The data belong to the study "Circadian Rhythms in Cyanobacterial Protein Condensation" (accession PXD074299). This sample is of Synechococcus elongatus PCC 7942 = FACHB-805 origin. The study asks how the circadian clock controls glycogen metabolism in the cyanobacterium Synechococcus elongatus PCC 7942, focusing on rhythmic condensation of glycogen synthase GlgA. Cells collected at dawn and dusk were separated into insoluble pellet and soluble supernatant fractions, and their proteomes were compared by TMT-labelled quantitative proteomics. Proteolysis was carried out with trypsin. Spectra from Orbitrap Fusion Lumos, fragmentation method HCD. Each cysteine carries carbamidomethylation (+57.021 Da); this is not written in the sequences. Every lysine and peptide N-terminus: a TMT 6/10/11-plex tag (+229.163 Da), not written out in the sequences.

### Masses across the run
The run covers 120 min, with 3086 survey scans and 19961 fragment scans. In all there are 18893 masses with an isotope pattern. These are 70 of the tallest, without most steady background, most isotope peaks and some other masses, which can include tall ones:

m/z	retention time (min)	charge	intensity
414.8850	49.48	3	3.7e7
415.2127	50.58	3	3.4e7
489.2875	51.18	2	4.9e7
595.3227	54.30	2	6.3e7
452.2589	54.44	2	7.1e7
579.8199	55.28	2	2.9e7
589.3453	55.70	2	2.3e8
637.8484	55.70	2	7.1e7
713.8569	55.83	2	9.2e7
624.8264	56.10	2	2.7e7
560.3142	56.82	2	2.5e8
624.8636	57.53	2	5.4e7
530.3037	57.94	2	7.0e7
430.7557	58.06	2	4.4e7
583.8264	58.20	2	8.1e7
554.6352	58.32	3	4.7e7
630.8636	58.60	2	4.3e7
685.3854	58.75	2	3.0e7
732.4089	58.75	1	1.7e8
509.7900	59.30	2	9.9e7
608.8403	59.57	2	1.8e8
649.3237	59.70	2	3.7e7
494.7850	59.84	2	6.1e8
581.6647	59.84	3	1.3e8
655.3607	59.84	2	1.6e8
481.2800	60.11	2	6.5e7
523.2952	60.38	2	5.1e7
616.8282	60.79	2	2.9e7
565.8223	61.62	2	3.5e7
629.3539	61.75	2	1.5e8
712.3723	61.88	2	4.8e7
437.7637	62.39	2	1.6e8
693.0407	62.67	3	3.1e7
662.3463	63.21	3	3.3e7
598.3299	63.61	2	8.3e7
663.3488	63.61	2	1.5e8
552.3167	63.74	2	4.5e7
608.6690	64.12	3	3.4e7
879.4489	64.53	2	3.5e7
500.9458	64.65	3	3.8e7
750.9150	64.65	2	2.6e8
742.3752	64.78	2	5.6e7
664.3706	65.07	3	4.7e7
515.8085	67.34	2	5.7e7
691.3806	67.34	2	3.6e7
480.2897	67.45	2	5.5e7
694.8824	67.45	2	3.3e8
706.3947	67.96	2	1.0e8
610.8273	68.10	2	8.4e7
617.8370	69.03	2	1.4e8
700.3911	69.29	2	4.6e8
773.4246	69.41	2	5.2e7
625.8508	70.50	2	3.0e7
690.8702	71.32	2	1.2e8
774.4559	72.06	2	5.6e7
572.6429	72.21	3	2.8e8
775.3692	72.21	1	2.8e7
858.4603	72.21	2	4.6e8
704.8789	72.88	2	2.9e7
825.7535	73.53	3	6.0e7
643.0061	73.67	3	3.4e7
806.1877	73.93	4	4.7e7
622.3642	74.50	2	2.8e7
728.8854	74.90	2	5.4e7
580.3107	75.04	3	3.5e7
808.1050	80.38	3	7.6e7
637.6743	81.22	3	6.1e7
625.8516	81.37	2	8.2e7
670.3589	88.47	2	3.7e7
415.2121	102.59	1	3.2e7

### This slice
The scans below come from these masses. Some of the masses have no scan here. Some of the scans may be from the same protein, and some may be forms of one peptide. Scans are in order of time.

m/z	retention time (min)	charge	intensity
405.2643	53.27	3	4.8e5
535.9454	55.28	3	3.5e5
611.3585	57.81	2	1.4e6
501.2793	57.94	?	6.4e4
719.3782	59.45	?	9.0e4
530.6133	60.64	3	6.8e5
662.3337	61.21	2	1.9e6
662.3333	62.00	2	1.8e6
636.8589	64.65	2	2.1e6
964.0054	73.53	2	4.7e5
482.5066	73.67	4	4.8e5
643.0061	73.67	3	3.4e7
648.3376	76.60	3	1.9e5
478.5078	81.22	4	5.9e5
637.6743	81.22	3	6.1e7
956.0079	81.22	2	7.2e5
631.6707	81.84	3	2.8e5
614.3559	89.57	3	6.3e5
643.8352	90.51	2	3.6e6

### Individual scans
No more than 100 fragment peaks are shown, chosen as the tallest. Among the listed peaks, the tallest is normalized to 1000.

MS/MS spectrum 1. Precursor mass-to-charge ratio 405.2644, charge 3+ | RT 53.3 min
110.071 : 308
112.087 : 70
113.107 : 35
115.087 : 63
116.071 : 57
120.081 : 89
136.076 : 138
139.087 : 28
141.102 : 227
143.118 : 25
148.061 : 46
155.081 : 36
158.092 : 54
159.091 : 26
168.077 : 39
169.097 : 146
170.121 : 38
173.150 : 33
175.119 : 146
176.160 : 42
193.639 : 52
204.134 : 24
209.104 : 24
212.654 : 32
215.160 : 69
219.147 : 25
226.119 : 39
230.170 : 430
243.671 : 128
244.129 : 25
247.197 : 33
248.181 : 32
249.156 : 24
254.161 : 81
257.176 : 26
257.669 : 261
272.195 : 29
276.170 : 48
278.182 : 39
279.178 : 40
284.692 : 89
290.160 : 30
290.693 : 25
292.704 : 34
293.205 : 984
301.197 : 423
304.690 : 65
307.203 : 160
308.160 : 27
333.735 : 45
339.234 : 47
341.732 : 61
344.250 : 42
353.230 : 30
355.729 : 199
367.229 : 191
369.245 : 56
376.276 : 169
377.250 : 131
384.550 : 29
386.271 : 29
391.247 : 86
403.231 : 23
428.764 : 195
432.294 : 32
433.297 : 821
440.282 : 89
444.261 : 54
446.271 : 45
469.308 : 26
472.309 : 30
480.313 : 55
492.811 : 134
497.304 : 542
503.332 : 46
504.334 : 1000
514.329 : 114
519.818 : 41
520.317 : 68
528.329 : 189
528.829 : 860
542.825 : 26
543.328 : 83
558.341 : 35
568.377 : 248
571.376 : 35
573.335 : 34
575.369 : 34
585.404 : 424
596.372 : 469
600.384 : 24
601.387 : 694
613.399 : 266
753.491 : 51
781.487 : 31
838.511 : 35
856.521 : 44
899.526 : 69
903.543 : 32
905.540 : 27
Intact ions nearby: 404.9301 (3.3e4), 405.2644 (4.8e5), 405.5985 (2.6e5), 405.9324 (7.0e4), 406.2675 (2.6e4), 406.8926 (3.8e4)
Peak annotations: 376.276 y1 +K, 433.297 y2 +G, 504.334 y3 +A, 601.387 y4 +P, 301.197 y4++, 386.271 b1 +R, 193.639 b1++, 514.329 b3 +AG, 257.669 b3++, 613.399 b4 +V, 307.203 b4++, 355.729 b5++ +P, 781.487 b6 +A, 391.247 b6++, 838.511 b7 +G, 440.282 b2-NH3, 497.304 b3-NH3, 249.156 b3-NH3++, 596.372 b4-NH3, 585.404 a4, 753.491 a6, 141.102 internal PA-CO, 169.097 internal PA, 226.119 internal PAG, 112.087 imm. R-NH3, 230.170 intact tag
Likeliest peptide: RAGVPAGK
Posterior probability: 0.99
Next best: nothing close

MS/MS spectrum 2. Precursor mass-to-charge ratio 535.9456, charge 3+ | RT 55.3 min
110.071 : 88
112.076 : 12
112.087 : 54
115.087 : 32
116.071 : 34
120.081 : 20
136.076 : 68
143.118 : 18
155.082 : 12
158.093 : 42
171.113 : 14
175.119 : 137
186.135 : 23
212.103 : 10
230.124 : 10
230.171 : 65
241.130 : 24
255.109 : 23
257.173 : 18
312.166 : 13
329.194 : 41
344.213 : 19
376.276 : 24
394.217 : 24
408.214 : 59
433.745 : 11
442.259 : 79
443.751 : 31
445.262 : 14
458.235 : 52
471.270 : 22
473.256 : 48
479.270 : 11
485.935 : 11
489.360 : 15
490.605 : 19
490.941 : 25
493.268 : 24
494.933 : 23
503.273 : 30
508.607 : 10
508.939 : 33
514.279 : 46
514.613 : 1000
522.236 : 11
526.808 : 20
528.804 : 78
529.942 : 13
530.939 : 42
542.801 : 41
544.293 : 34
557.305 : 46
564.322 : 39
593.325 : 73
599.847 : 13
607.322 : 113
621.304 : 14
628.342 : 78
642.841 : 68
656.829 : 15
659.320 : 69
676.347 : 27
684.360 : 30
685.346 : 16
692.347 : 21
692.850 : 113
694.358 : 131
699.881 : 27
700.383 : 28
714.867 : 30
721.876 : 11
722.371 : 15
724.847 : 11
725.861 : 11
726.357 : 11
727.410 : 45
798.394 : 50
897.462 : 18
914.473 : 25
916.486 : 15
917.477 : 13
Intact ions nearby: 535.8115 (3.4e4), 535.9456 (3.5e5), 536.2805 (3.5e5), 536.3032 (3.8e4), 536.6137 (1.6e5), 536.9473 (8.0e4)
Peak annotations: 175.119 y1 +R, 522.236 y4 +EAM(ox), 621.304 y5 +V, 344.213 b1 +N, 473.256 b2 +E, 544.293 b3 +A, 659.320 b4 +D, 408.214 b5++ +R, 493.268 b7++ +VA, 542.801 b8++ +V, 607.322 b9++ +E, 642.841 b10++ +A, 158.093 y1-NH3, 329.194 y3-CH4SO, 458.235 y4-CH4SO, 557.305 y5-CH4SO, 628.342 y6-CH4SO, 727.410 y7-CH4SO, 798.394 b5-NH3, 897.462 b6-NH3, 445.262 a2, 514.613 precursor-CH4SO+++, 529.942 precursor-H2O+++, 112.087 imm. R-NH3, 230.171 intact tag
Likeliest peptide: NEADRVAVEAM(ox)R
Posterior probability: 0.99
Next best: nothing close

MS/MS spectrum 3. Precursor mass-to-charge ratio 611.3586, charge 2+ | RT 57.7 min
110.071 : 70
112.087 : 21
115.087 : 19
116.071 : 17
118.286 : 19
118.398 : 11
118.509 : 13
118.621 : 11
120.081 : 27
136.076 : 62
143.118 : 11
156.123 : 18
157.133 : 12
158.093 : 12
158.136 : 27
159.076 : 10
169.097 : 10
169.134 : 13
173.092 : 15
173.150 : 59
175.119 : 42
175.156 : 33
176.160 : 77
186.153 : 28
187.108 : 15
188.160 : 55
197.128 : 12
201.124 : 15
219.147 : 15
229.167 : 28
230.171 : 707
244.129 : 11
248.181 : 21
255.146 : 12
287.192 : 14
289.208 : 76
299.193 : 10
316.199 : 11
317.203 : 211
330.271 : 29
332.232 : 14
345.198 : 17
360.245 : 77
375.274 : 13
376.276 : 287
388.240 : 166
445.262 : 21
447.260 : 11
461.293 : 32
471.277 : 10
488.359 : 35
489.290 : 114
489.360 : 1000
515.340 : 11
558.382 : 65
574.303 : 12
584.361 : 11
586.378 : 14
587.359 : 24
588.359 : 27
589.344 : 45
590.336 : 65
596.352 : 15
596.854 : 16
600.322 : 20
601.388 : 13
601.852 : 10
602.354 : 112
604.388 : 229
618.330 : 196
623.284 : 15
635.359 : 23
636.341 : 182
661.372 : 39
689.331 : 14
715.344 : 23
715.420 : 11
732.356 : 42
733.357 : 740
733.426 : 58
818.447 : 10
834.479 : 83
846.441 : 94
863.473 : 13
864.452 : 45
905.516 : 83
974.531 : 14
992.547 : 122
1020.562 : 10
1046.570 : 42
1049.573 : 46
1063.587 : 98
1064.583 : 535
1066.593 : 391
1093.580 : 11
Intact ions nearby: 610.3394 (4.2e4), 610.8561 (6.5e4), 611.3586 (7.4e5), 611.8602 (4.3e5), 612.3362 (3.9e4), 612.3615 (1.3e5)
Peak annotations: 376.276 y1 +K, 489.360 y2 +L, 604.388 y3 +N(deam), 733.426 y4 +E, 834.479 y5 +T, 905.516 y6 +A, 317.203 b1 +S, 388.240 b2 +A, 489.290 b3 +T, 618.330 b4 +E, 733.357 b5 +N(deam), 846.441 b6 +L, 586.378 y3-H2O, 587.359 y3-NH3, 715.420 y4-H2O, 471.277 b3-H2O, 600.322 b4-H2O, 715.344 b5-H2O, 289.208 a1, 360.245 a2, 461.293 a3, 590.336 a4, 818.447 a6, 602.354 precursor-H2O++, 173.092 internal AT, 230.171 intact tag
Likeliest peptide: SATEN(deam)LK
Posterior probability: 0.99
Next best: nothing close

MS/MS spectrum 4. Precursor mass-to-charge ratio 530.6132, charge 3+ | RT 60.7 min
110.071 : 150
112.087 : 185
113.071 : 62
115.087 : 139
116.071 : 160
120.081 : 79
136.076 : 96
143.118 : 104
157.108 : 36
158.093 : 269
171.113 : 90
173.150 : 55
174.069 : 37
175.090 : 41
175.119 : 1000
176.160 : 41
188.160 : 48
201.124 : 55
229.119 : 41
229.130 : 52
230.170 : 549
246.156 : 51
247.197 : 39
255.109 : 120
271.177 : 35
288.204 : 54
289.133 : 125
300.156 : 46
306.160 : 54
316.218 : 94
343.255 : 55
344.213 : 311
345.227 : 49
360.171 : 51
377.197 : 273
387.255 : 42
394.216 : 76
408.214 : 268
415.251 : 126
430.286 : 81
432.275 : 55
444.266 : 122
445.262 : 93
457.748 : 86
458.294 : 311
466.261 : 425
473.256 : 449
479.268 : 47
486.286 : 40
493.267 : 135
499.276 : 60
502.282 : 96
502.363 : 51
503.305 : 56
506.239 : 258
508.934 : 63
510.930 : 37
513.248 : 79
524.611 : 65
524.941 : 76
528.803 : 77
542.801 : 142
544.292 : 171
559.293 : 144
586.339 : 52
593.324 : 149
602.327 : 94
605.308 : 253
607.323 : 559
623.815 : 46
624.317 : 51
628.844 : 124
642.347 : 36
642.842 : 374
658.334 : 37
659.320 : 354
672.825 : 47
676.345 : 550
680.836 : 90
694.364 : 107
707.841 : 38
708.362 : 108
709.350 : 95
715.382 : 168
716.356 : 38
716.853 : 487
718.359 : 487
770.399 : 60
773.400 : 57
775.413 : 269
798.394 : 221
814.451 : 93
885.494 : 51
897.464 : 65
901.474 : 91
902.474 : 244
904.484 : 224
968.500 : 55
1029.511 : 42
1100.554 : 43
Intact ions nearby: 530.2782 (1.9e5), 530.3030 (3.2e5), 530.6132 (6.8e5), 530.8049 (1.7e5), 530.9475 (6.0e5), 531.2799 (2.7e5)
Compared with scan 2, the neutral mass is about 16.00 Da lighter. Recurring here: that scan's b3, b4, b5++, b7++, b8++, b9++, b10++ and y1. Shifted by that mass: that scan's y4 to 506.239, y5 to 605.308.
Peak annotations: 175.119 y1 +R, 306.160 y2 +M, 377.197 y3 +A, 506.239 y4 +E, 605.308 y5 +V, 676.345 y6 +A, 775.413 y7 +V, 466.261 y8++ +R, 559.293 y10++ +AD, 623.815 y11++ +E, 344.213 b1 +N, 473.256 b2 +E, 544.292 b3 +A, 659.320 b4 +D, 408.214 b5++ +R, 457.748 b6++ +V, 493.267 b7++ +A, 542.801 b8++ +V, 607.323 b9++ +E, 642.842 b10++ +A, 708.362 b11++ +M, 157.108 y1-H2O, 158.093 y1-NH3, 289.133 y2-NH3, 360.171 y3-NH3, 658.334 y6-H2O, 1029.511 y9-NH3, 1100.554 y10-NH3, 798.394 b5-NH3, 897.464 b6-NH3, 968.500 b7-NH3, 316.218 a1, 445.262 a2, 524.611 precursor-H2O+++, 524.941 precursor-NH3+++, 143.118 internal VA-CO, 171.113 internal VA, 201.124 internal VE-CO, 229.119 internal VE, 300.156 internal AVE, 112.087 imm. R-NH3, 230.170 intact tag, 624.317 y11++ iso1
Likeliest peptide: NEADRVAVEAMR
Posterior probability: 0.99
Next best: nothing close

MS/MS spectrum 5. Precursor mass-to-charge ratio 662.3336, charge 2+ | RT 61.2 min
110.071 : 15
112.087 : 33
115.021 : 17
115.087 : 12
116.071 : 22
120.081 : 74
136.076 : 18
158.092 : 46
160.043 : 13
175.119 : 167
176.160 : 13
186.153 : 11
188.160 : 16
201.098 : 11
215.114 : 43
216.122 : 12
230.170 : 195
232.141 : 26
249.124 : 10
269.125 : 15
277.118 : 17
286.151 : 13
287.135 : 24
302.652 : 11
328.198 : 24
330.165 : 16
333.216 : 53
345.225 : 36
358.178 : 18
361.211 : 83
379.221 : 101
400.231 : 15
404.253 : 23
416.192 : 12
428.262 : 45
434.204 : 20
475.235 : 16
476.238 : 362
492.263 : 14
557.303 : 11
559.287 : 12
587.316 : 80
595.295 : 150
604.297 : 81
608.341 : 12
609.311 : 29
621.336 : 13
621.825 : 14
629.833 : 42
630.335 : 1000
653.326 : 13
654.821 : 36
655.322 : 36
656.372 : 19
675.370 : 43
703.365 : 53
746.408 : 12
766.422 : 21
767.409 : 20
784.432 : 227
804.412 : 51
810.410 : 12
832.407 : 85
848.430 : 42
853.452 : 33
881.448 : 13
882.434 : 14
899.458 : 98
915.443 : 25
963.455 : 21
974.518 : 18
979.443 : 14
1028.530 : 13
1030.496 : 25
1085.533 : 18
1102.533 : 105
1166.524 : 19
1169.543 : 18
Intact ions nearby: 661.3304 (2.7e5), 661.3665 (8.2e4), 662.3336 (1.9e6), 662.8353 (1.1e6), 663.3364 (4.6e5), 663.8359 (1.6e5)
Peak annotations: 175.119 y1 +R, 232.141 y2 +G, 345.225 y3 +L, 492.263 y4 +M(ox), 848.430 y7 +QVE, 963.455 y8 +N(deam), 361.211 b1 +M, 476.238 b2 +N(deam), 604.297 b3 +Q, 703.365 b4 +V, 832.407 b5 +E, 979.443 b6 +M(ox), 158.092 y1-NH3, 215.114 y2-NH3, 328.198 y3-NH3, 428.262 y4-CH4SO, 475.235 y4-NH3, 557.303 y5-CH4SO, 656.372 y6-CH4SO, 784.432 y7-CH4SO, 899.458 y8-CH4SO, 915.443 b6-CH4SO, 1028.530 b7-CH4SO, 333.216 a1, 675.370 a4, 804.412 a5, 630.335 precursor-CH4SO++, 653.326 precursor-H2O++, 112.087 imm. R-NH3, 230.170 intact tag
Likeliest peptide: MN(deam)QVEM(ox)LGR
Posterior probability: 0.99
Next best: nothing close

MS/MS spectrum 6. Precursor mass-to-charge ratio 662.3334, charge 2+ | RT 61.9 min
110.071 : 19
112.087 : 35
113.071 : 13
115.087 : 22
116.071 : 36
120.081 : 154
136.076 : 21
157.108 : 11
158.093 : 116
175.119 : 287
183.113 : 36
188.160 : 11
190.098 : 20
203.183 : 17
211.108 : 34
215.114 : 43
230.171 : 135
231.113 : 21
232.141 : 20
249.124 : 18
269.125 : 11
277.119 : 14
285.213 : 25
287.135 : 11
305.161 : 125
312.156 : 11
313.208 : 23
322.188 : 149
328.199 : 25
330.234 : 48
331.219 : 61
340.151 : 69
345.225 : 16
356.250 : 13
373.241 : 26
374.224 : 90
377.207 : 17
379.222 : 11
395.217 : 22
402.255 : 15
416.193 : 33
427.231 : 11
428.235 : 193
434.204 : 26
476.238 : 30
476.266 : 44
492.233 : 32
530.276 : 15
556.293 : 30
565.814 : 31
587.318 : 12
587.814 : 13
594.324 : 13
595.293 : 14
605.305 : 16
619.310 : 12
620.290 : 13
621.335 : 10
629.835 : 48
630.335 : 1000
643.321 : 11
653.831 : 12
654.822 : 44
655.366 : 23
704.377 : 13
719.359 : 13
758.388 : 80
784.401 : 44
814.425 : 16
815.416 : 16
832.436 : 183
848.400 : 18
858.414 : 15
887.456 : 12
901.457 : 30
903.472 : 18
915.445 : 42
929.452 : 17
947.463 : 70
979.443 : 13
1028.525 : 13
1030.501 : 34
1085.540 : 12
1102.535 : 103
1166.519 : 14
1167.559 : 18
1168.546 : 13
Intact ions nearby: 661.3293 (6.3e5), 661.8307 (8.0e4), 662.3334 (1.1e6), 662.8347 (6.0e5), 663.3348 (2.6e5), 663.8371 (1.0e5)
The same precursor as scan 5. A modification may sit on another residue here, which would move the fragments between the two sites. The peaks in common include that scan's b6, y1, y2 and y3.
Peak annotations: 175.119 y1 +R, 232.141 y2 +G, 345.225 y3 +L, 476.266 y4 +M, 605.305 y5 +E, 704.377 y6 +V, 832.436 y7 +Q, 947.463 y8 +N(deam), 377.207 b1 +M(ox), 492.233 b2 +N(deam), 620.290 b3 +Q, 719.359 b4 +V, 848.400 b5 +E, 979.443 b6 +M, 157.108 y1-H2O, 158.093 y1-NH3, 215.114 y2-NH3, 328.199 y3-NH3, 814.425 y7-H2O, 815.416 y7-NH3, 929.452 y8-H2O, 428.235 b2-CH4SO, 556.293 b3-CH4SO, 655.366 b4-CH4SO, 784.401 b5-CH4SO, 915.445 b6-CH4SO, 1028.525 b7-CH4SO, 1085.540 b8-CH4SO, 630.335 precursor-CH4SO++, 112.087 imm. R-NH3, 230.171 intact tag
Likeliest peptide: M(ox)N(deam)QVEMLGR
Posterior probability: 0.99
Next best: nothing close

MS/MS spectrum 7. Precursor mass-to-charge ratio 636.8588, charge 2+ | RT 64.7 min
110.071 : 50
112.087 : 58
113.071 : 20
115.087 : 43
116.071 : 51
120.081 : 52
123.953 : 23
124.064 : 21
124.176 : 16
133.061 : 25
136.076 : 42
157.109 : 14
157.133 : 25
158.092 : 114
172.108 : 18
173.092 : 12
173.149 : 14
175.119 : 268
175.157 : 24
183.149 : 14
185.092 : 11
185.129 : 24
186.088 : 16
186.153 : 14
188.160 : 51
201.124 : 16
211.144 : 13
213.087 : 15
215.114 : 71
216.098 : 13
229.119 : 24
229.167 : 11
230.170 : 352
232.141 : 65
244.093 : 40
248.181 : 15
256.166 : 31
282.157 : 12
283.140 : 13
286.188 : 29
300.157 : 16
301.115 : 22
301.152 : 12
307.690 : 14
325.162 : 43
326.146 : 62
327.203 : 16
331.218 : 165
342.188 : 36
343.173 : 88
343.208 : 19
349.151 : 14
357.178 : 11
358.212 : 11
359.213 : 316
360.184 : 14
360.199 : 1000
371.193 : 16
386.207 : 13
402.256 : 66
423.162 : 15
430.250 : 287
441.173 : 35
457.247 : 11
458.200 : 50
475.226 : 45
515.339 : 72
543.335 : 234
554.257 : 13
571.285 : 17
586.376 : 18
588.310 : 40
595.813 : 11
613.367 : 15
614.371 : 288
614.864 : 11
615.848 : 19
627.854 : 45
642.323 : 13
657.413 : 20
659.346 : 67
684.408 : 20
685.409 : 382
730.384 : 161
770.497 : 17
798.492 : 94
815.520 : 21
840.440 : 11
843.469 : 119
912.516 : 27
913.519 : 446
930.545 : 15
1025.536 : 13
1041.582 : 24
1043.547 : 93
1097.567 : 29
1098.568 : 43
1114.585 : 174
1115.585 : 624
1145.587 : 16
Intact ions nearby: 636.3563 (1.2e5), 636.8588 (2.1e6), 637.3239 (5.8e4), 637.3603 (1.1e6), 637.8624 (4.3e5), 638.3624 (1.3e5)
Peak annotations: 175.119 y1 +R, 232.141 y2 +G, 360.199 y3 +Q, 475.226 y4 +D, 588.310 y5 +L, 659.346 y6 +A, 730.384 y7 +A, 843.469 y8 +I, 359.213 b1 +E, 430.250 b2 +A, 543.335 b3 +I, 614.371 b4 +A, 685.409 b5 +A, 798.492 b6 +L, 913.519 b7 +D, 1041.582 b8 +Q, 157.109 y1-H2O, 158.092 y1-NH3, 215.114 y2-NH3, 342.188 y3-H2O, 343.173 y3-NH3, 458.200 y4-NH3, 571.285 y5-NH3, 642.323 y6-NH3, 331.218 a1, 402.256 a2, 515.339 a3, 586.376 a4, 657.413 a5, 770.497 a6, 627.854 precursor-H2O++, 157.133 internal AI-CO, 185.129 internal AI, 186.088 internal QG, 201.124 internal LD-CO, 216.098 internal DQ-CO, 229.119 internal LD, 244.093 internal DQ, 256.166 internal AIA, 300.157 internal ALD, 301.115 internal DQG, 327.203 internal AIAA, 357.178 internal LDQ, 371.193 internal AALD, 112.087 imm. R-NH3, 230.170 intact tag
Likeliest peptide: EAIAALDQGR
Posterior probability: 0.99
Next best: nothing close

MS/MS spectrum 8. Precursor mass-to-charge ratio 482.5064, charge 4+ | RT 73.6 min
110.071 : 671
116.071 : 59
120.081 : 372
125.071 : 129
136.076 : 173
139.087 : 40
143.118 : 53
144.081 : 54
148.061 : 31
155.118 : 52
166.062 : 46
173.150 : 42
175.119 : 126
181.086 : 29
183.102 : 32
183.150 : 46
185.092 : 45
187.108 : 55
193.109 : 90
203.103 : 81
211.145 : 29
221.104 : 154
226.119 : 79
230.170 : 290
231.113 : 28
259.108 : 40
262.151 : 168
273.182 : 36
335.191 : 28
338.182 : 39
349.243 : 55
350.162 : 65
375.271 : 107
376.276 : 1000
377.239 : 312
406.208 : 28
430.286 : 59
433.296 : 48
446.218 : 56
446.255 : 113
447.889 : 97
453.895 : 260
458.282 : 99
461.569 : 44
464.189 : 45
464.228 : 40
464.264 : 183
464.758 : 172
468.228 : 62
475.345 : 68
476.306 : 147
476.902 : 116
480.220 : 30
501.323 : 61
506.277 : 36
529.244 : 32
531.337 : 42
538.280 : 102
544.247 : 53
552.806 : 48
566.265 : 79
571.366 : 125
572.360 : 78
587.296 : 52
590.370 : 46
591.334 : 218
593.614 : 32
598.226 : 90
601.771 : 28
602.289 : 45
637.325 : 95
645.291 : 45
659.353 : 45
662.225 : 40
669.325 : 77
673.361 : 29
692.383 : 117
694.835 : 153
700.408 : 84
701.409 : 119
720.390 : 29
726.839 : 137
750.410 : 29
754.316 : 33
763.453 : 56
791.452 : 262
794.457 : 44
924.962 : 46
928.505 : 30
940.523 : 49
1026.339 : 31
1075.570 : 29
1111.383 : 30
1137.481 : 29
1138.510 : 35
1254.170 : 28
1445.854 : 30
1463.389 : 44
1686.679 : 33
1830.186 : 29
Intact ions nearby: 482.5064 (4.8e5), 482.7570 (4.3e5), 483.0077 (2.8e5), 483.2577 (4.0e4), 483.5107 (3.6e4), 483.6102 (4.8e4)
Peak annotations: 376.276 y1 +K, 475.345 y2 +V, 590.370 y3 +D, 377.239 b1 +F, 476.306 b2 +V, 591.334 b3 +D, 692.383 b4 +T, 791.452 b5 +V, 928.505 b6 +H, 464.758 b6++, 538.280 b7++ +M(ox), 669.325 b9++ +FD, 726.839 b10++ +D, 572.360 y3-H2O, 349.243 a1, 763.453 a5, 338.182 internal TVH, 110.071 imm. H, 120.081 imm. F, 230.170 intact tag
Likeliest peptide: FVDTVHM(ox)FDDVK
Posterior probability: 0.99
Next best: nothing close

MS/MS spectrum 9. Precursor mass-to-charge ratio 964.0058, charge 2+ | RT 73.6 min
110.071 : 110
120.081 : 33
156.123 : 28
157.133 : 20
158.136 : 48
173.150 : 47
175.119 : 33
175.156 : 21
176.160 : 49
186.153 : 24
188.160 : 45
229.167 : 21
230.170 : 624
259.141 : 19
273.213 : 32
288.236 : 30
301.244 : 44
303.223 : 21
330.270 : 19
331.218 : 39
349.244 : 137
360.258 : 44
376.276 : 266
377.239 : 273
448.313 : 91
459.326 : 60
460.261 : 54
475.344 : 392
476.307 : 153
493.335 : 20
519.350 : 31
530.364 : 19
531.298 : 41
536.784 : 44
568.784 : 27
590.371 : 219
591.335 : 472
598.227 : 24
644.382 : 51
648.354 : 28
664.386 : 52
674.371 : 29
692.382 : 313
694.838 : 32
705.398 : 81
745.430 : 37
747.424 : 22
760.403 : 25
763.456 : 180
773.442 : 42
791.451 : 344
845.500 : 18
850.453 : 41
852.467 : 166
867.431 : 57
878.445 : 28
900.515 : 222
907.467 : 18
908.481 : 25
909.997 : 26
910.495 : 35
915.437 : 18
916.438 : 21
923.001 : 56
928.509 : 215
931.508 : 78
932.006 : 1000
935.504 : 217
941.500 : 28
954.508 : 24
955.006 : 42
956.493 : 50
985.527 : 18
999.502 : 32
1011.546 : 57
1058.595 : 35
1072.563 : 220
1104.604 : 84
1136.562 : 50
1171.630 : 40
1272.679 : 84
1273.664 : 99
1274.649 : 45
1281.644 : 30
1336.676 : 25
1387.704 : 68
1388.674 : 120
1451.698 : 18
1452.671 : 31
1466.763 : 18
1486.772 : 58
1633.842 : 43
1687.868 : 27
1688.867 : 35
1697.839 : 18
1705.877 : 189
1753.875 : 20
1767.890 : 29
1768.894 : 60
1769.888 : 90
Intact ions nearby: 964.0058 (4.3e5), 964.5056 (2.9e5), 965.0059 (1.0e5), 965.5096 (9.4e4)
Same neutral mass as scan 8, at another charge and at about the same time. The peaks in common include scan 8's b2, b3, b4, b5, b6, y1, y2 and y3.
Peak annotations: 376.276 y1 +K, 475.344 y2 +V, 590.371 y3 +D, 705.398 y4 +D, 852.467 y5 +F, 999.502 y6 +M(ox), 1136.562 y7 +H, 568.784 y7++, 1336.676 y9 +TV, 1451.698 y10 +D, 377.239 b1 +F, 476.307 b2 +V, 591.335 b3 +D, 692.382 b4 +T, 791.451 b5 +V, 928.509 b6 +H, 1452.671 b10, 935.504 y6-CH4SO, 1072.563 y7-CH4SO, 536.784 y7-CH4SO++, 1171.630 y8-CH4SO, 1272.679 y9-CH4SO, 1387.704 y10-CH4SO, 1486.772 y11-CH4SO, 674.371 b4-H2O, 773.442 b5-H2O, 910.495 b6-H2O, 1011.546 b7-CH4SO, 1388.674 b10-CH4SO, 349.244 a1, 448.313 a2, 664.386 a4, 763.456 a5, 900.515 a6, 932.006 precursor-CH4SO++, 955.006 precursor-H2O++, 110.071 imm. H, 120.081 imm. F, 230.170 intact tag, 1273.664 y9-CH4SO iso1, 1274.649 y9-CH4SO iso2
Likeliest peptide: FVDTVHM(ox)FDDVK
Posterior probability: 0.99
Next best: nothing close
Apparently also in the isolation window: TEALTVVDVNSGSFTR, 2+, precursor 963.01. Ions: 175.119 y1, 460.261 b2, 531.298 b3, 644.382 b4, 745.430 b5, 867.431 y8, 1058.595 b8, 1281.644 y12

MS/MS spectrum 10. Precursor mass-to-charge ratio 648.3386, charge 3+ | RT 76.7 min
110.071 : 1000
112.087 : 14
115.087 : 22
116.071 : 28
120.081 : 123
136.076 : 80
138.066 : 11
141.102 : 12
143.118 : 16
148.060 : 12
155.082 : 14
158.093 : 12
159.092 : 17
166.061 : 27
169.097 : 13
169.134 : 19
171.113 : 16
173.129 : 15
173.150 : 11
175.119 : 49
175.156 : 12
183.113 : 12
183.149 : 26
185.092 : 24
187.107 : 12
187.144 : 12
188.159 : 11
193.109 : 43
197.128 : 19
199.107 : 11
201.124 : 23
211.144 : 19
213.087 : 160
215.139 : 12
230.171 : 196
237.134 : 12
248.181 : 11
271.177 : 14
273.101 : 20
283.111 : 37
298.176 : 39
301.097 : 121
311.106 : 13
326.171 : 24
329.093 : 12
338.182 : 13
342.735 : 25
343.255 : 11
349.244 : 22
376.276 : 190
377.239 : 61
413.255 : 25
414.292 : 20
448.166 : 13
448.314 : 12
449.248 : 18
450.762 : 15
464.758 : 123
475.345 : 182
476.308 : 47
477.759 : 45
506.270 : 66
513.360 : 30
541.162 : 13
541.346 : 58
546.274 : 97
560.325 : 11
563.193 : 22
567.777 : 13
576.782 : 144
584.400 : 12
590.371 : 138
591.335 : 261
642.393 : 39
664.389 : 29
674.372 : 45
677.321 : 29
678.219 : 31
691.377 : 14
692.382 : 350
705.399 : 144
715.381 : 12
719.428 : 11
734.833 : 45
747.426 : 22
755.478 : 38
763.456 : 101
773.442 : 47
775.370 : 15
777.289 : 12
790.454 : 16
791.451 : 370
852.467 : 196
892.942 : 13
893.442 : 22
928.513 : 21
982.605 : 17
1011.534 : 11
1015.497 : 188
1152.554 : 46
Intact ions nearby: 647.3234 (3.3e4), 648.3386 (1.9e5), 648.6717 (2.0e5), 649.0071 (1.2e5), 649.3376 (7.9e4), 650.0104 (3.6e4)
Relative to scan 9, the neutral mass is about 16.00 Da heavier. Recurring here: that scan's b4, b5, b6, y1, y2, y3, y4 and y5. Shifted by that mass, divided by the ion's charge: scan 9's y6 to 1015.497, y7 to 1152.554, y7++ to 576.782.
Peak annotations: 376.276 y1 +K, 475.345 y2 +V, 590.371 y3 +D, 705.399 y4 +D, 852.467 y5 +F, 1015.497 y6 +M(diox), 1152.554 y7 +H, 576.782 y7++, 377.239 b1 +F, 476.308 b2 +V, 591.335 b3 +D, 692.382 b4 +T, 791.451 b5 +V, 928.513 b6 +H, 464.758 b6++, 546.274 b7++ +M(diox), 677.321 b9++ +FD, 734.833 b10++ +D, 567.777 y7-H2O++, 674.372 b4-H2O, 773.442 b5-H2O, 775.370 b11-H2O++, 349.244 a1, 448.314 a2, 664.389 a4, 763.456 a5, 173.129 internal TV-CO, 183.113 internal TV-H2O, 201.124 internal TV, 237.134 internal VH, 273.101 internal HM(diox)-CO, 283.111 internal M(diox)F-CO, 301.097 internal HM(diox), 311.106 internal M(diox)F, 338.182 internal TVH, 448.166 internal HM(diox)F, 541.162 internal M(diox)FDD, 563.193 internal HM(diox)FD, 110.071 imm. H, 120.081 imm. F, 230.171 intact tag
Likeliest peptide: FVDTVHM(diox)FDDVK
Posterior probability: 0.90
Next best: nothing close

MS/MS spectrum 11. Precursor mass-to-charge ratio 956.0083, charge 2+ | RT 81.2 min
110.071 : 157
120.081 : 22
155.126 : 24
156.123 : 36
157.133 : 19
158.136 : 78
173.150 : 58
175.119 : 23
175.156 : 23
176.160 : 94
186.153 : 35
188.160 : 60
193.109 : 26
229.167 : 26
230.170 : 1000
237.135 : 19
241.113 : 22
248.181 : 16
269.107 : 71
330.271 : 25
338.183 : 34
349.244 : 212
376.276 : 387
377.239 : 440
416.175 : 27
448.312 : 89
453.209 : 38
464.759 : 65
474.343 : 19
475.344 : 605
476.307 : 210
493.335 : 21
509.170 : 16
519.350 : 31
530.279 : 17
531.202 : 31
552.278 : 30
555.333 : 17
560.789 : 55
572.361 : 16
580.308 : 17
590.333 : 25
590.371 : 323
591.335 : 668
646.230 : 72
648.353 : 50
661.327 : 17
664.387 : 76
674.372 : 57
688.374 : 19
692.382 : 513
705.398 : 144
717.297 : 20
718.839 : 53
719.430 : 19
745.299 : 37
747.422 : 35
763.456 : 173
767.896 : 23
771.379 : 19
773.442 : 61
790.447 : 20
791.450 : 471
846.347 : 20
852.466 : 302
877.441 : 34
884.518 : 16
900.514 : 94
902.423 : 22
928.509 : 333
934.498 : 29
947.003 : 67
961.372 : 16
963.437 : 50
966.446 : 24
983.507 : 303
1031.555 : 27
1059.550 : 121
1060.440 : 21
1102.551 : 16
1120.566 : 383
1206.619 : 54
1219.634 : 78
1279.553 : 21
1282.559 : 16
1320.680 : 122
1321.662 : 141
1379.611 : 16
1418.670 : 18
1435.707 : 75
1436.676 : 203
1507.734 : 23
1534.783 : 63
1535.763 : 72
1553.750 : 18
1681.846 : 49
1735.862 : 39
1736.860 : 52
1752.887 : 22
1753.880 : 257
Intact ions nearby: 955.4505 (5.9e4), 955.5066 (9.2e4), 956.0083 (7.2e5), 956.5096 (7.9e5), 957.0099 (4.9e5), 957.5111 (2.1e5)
Relative to scan 8, this peptide measures about 15.99 Da lighter. The peaks in common include that scan's b3, b4, b5, b6, b6++, y1, y2 and y3. Shifted by that mass, divided by the ion's charge: that scan's b7++ to 530.279, b9++ to 661.327, b10++ to 718.839.
Peak annotations: 376.276 y1 +K, 475.344 y2 +V, 590.371 y3 +D, 705.398 y4 +D, 852.466 y5 +F, 983.507 y6 +M, 1120.566 y7 +H, 560.789 y7++, 1219.634 y8 +V, 1320.680 y9 +T, 1435.707 y10 +D, 1534.783 y11 +V, 767.896 y11++, 377.239 b1 +F, 476.307 b2 +V, 591.335 b3 +D, 692.382 b4 +T, 791.450 b5 +V, 928.509 b6 +H, 464.759 b6++, 1059.550 b7 +M, 530.279 b7++, 1206.619 b8 +F, 661.327 b9++ +D, 1436.676 b10 +D, 718.839 b10++, 572.361 y3-H2O, 688.374 y4-NH3, 1102.551 y7-H2O, 552.278 y7-NH3++, 674.372 b4-H2O, 773.442 b5-H2O, 1418.670 b10-H2O, 349.244 a1, 448.312 a2, 664.387 a4, 763.456 a5, 900.514 a6, 1031.555 a7, 947.003 precursor-H2O++, 237.135 internal VH, 241.113 internal HM-CO, 269.107 internal HM, 338.183 internal TVH, 416.175 internal HMF, 453.209 internal DTVH, 509.170 internal MFDD, 531.202 internal HMFD, 110.071 imm. H, 120.081 imm. F, 230.170 intact tag, 1321.662 y9 iso1, 1535.763 y11 iso1
Likeliest peptide: FVDTVHMFDDVK
Posterior probability: 0.99
Next best: nothing close

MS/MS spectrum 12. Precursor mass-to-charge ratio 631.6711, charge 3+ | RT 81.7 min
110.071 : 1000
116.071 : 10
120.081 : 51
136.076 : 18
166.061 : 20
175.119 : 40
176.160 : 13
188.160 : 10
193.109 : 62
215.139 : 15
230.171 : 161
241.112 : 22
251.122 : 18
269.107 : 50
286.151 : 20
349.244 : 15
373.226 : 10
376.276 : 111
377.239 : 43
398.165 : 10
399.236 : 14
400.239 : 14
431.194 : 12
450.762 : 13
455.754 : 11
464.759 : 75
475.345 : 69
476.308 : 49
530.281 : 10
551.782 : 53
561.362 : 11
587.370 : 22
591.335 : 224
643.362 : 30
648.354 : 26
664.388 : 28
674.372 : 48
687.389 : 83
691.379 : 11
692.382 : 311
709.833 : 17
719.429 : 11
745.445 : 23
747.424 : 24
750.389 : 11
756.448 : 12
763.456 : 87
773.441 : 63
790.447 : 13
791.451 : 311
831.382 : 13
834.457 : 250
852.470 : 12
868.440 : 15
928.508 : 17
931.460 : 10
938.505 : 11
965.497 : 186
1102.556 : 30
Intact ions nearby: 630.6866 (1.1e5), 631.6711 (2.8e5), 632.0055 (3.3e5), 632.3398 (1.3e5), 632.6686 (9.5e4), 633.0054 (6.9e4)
Peak annotations: 376.276 y1 +K, 475.345 y2 +V, 687.389 y4 +D(-h2o)D, 834.457 y5 +F, 965.497 y6 +M, 1102.556 y7 +H, 551.782 y7++, 377.239 b1 +F, 476.308 b2 +V, 591.335 b3 +D, 692.382 b4 +T, 791.451 b5 +V, 928.508 b6 +H, 464.759 b6++, 530.281 b7++ +M, 709.833 b10++ +FD(-h2o)D, 674.372 b4-H2O, 773.441 b5-H2O, 455.754 b6-H2O++, 349.244 a1, 664.388 a4, 763.456 a5, 241.112 internal HM-CO, 269.107 internal HM, 110.071 imm. H, 120.081 imm. F, 230.171 intact tag
Likeliest peptide: FVDTVHMFD(-h2o)DVK
Posterior probability: 0.45
Next best: FVDTVHMFDD(-h2o)VK [0.45]
Too few site-determining ions to place the modification firmly.

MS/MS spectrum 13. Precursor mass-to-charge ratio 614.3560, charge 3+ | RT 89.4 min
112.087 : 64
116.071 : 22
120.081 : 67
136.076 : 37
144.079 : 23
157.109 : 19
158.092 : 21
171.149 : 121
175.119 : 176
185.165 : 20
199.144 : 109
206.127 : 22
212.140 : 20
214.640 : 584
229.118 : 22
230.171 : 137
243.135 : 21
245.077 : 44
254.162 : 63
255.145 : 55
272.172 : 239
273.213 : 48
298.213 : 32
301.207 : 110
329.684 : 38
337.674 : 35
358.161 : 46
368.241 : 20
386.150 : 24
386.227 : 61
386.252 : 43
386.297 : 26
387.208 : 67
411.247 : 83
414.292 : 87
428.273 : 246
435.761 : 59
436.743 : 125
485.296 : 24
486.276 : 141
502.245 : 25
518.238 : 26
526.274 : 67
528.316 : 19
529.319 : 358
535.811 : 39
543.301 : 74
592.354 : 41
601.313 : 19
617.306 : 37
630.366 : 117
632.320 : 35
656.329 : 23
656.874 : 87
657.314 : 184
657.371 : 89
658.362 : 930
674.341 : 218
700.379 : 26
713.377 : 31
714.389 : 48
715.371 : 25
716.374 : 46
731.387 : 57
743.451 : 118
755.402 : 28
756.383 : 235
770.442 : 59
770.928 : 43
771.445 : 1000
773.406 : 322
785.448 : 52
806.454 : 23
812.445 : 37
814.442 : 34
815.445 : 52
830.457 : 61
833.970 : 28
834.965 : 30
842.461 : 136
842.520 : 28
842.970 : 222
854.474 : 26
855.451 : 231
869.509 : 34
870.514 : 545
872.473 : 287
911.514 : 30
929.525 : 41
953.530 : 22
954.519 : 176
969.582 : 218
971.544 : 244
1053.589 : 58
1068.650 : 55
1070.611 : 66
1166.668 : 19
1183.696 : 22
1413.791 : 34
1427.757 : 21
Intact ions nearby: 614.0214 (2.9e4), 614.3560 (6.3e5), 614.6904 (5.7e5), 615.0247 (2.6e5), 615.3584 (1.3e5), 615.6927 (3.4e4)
Peak annotations: 175.119 y1 +R, 272.172 y2 +P, 428.273 y3 +R, 214.640 y3++, 543.301 y4 +D, 674.341 y5 +M, 337.674 y5++, 773.406 y6 +V, 387.208 y6++, 872.473 y7 +V, 436.743 y7++, 971.544 y8 +V, 486.276 y8++, 1070.611 y9 +V, 535.811 y9++, 1183.696 y10 +L, 592.354 y10++, 656.874 y11++ +E, 1427.757 y12 +D, 714.389 y12++, 770.928 y13++ +I, 301.207 b1 +A, 414.292 b2 +I, 529.319 b3 +D, 658.362 b4 +E, 771.445 b5 +L, 870.514 b6 +V, 969.582 b7 +V, 1068.650 b8 +V, 1413.791 b11 +VMD, 785.448 b12++ +R, 833.970 b13++ +P, 157.109 y1-H2O, 158.092 y1-NH3, 254.162 y2-H2O, 255.145 y2-NH3, 411.247 y3-NH3, 206.127 y3-NH3++, 526.274 y4-NH3, 656.329 y5-H2O, 657.314 y5-NH3, 755.402 y6-H2O, 756.383 y6-NH3, 854.474 y7-H2O, 855.451 y7-NH3, 953.530 y8-H2O, 954.519 y8-NH3, 1053.589 y9-NH3, 1166.668 y10-NH3, 273.213 a1, 386.297 a2, 630.366 a4, 743.451 a5, 842.520 a6, 171.149 internal VV-CO, 199.144 internal VV, 229.118 internal ID, 243.135 internal EL, 245.077 internal DE, 298.213 internal VVV, 358.161 internal IDE, 502.245 internal VMDR, 112.087 imm. R-NH3, 230.171 intact tag, 657.371 y11++ iso1
Likeliest peptide: AIDELVVVVMDRPR
Posterior probability: 0.99
Next best: nothing close

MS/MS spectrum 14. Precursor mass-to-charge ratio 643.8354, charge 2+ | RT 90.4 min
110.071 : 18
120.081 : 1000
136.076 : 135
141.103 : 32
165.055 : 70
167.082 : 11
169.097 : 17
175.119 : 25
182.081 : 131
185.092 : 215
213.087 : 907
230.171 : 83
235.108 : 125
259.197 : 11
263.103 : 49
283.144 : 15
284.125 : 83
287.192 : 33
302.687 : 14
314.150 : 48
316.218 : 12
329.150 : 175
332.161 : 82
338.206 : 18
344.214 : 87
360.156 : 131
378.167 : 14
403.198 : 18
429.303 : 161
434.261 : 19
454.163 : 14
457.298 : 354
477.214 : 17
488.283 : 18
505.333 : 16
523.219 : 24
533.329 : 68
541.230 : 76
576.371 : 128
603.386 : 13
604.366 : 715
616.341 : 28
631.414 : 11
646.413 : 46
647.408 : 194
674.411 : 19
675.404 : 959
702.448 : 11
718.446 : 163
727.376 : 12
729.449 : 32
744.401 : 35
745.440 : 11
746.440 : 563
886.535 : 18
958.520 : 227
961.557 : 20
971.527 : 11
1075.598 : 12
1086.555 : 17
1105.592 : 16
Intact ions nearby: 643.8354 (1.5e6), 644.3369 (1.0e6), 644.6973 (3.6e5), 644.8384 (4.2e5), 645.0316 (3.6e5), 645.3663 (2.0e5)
Peak annotations: 182.081 y1 +Y, 329.150 y2 +F, 541.230 y4 +PD, 287.192 b1 +G, 344.214 b2 +G, 457.298 b3 +L, 604.366 b4 +F, 675.404 b5 +A, 746.440 b6 +A, 958.520 b8 +PD, 1105.592 b9 +F, 523.219 y4-H2O, 259.197 a1, 316.218 a2, 429.303 a3, 576.371 a4, 647.408 a5, 718.446 a6, 141.103 internal AP-CO, 169.097 internal AP, 185.092 internal PD-CO, 213.087 internal PD, 235.108 internal DF-CO, 263.103 internal DF, 284.125 internal APD, 360.156 internal PDF, 120.081 imm. F, 136.076 imm. Y, 230.171 intact tag
Likeliest peptide: GGLFAAPDFY
Posterior probability: 0.99
Next best: nothing close

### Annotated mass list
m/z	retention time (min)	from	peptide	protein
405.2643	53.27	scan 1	RAGVPAGK	Synpcc7942_0505
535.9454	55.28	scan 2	NEADRVAVEAM(ox)R	Synpcc7942_0505
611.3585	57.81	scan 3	SATEN(deam)LK	Synpcc7942_0505
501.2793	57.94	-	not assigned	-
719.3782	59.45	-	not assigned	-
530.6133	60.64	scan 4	NEADRVAVEAMR	Synpcc7942_0505
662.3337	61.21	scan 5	MN(deam)QVEM(ox)LGR	Synpcc7942_0505
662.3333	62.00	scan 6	M(ox)N(deam)QVEMLGR	Synpcc7942_0505
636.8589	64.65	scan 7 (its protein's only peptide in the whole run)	EAIAALDQGR	DEAD/DEAH box helicase-like (Q31NL5) (rests on one peptide)
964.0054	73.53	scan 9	FVDTVHM(ox)FDDVK	Synpcc7942_0505
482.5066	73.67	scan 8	FVDTVHM(ox)FDDVK	Synpcc7942_0505
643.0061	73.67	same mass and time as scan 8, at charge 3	FVDTVHM(ox)FDDVK	Synpcc7942_0505
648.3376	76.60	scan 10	FVDTVHM(diox)FDDVK	Synpcc7942_0505
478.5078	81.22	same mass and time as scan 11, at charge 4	FVDTVHMFDDVK	Synpcc7942_0505
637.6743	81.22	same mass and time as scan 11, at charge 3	FVDTVHMFDDVK	Synpcc7942_0505
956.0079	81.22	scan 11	FVDTVHMFDDVK	Synpcc7942_0505
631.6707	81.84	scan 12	FVDTVHMFD(-h2o)DVK (site uncertain)	Synpcc7942_0505
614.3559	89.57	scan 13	AIDELVVVVMDRPR	Synpcc7942_0505
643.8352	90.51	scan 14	GGLFAAPDFY	Synpcc7942_0505

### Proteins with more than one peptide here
- Scans 1, 2, 3, 4, 5, 6, 8, 9, 10, 11, 12, 13 and 14: 7 peptides of D-fructose 1,6-bisphosphatase class 2/sedoheptulose 1,7-bisphosphatase (Synpcc7942_0505, Q31QY2). These scans cover residues 30-41, 44-52, 81-88, 122-131, 150-156, 165-178 and 329-340 of its 345 residues.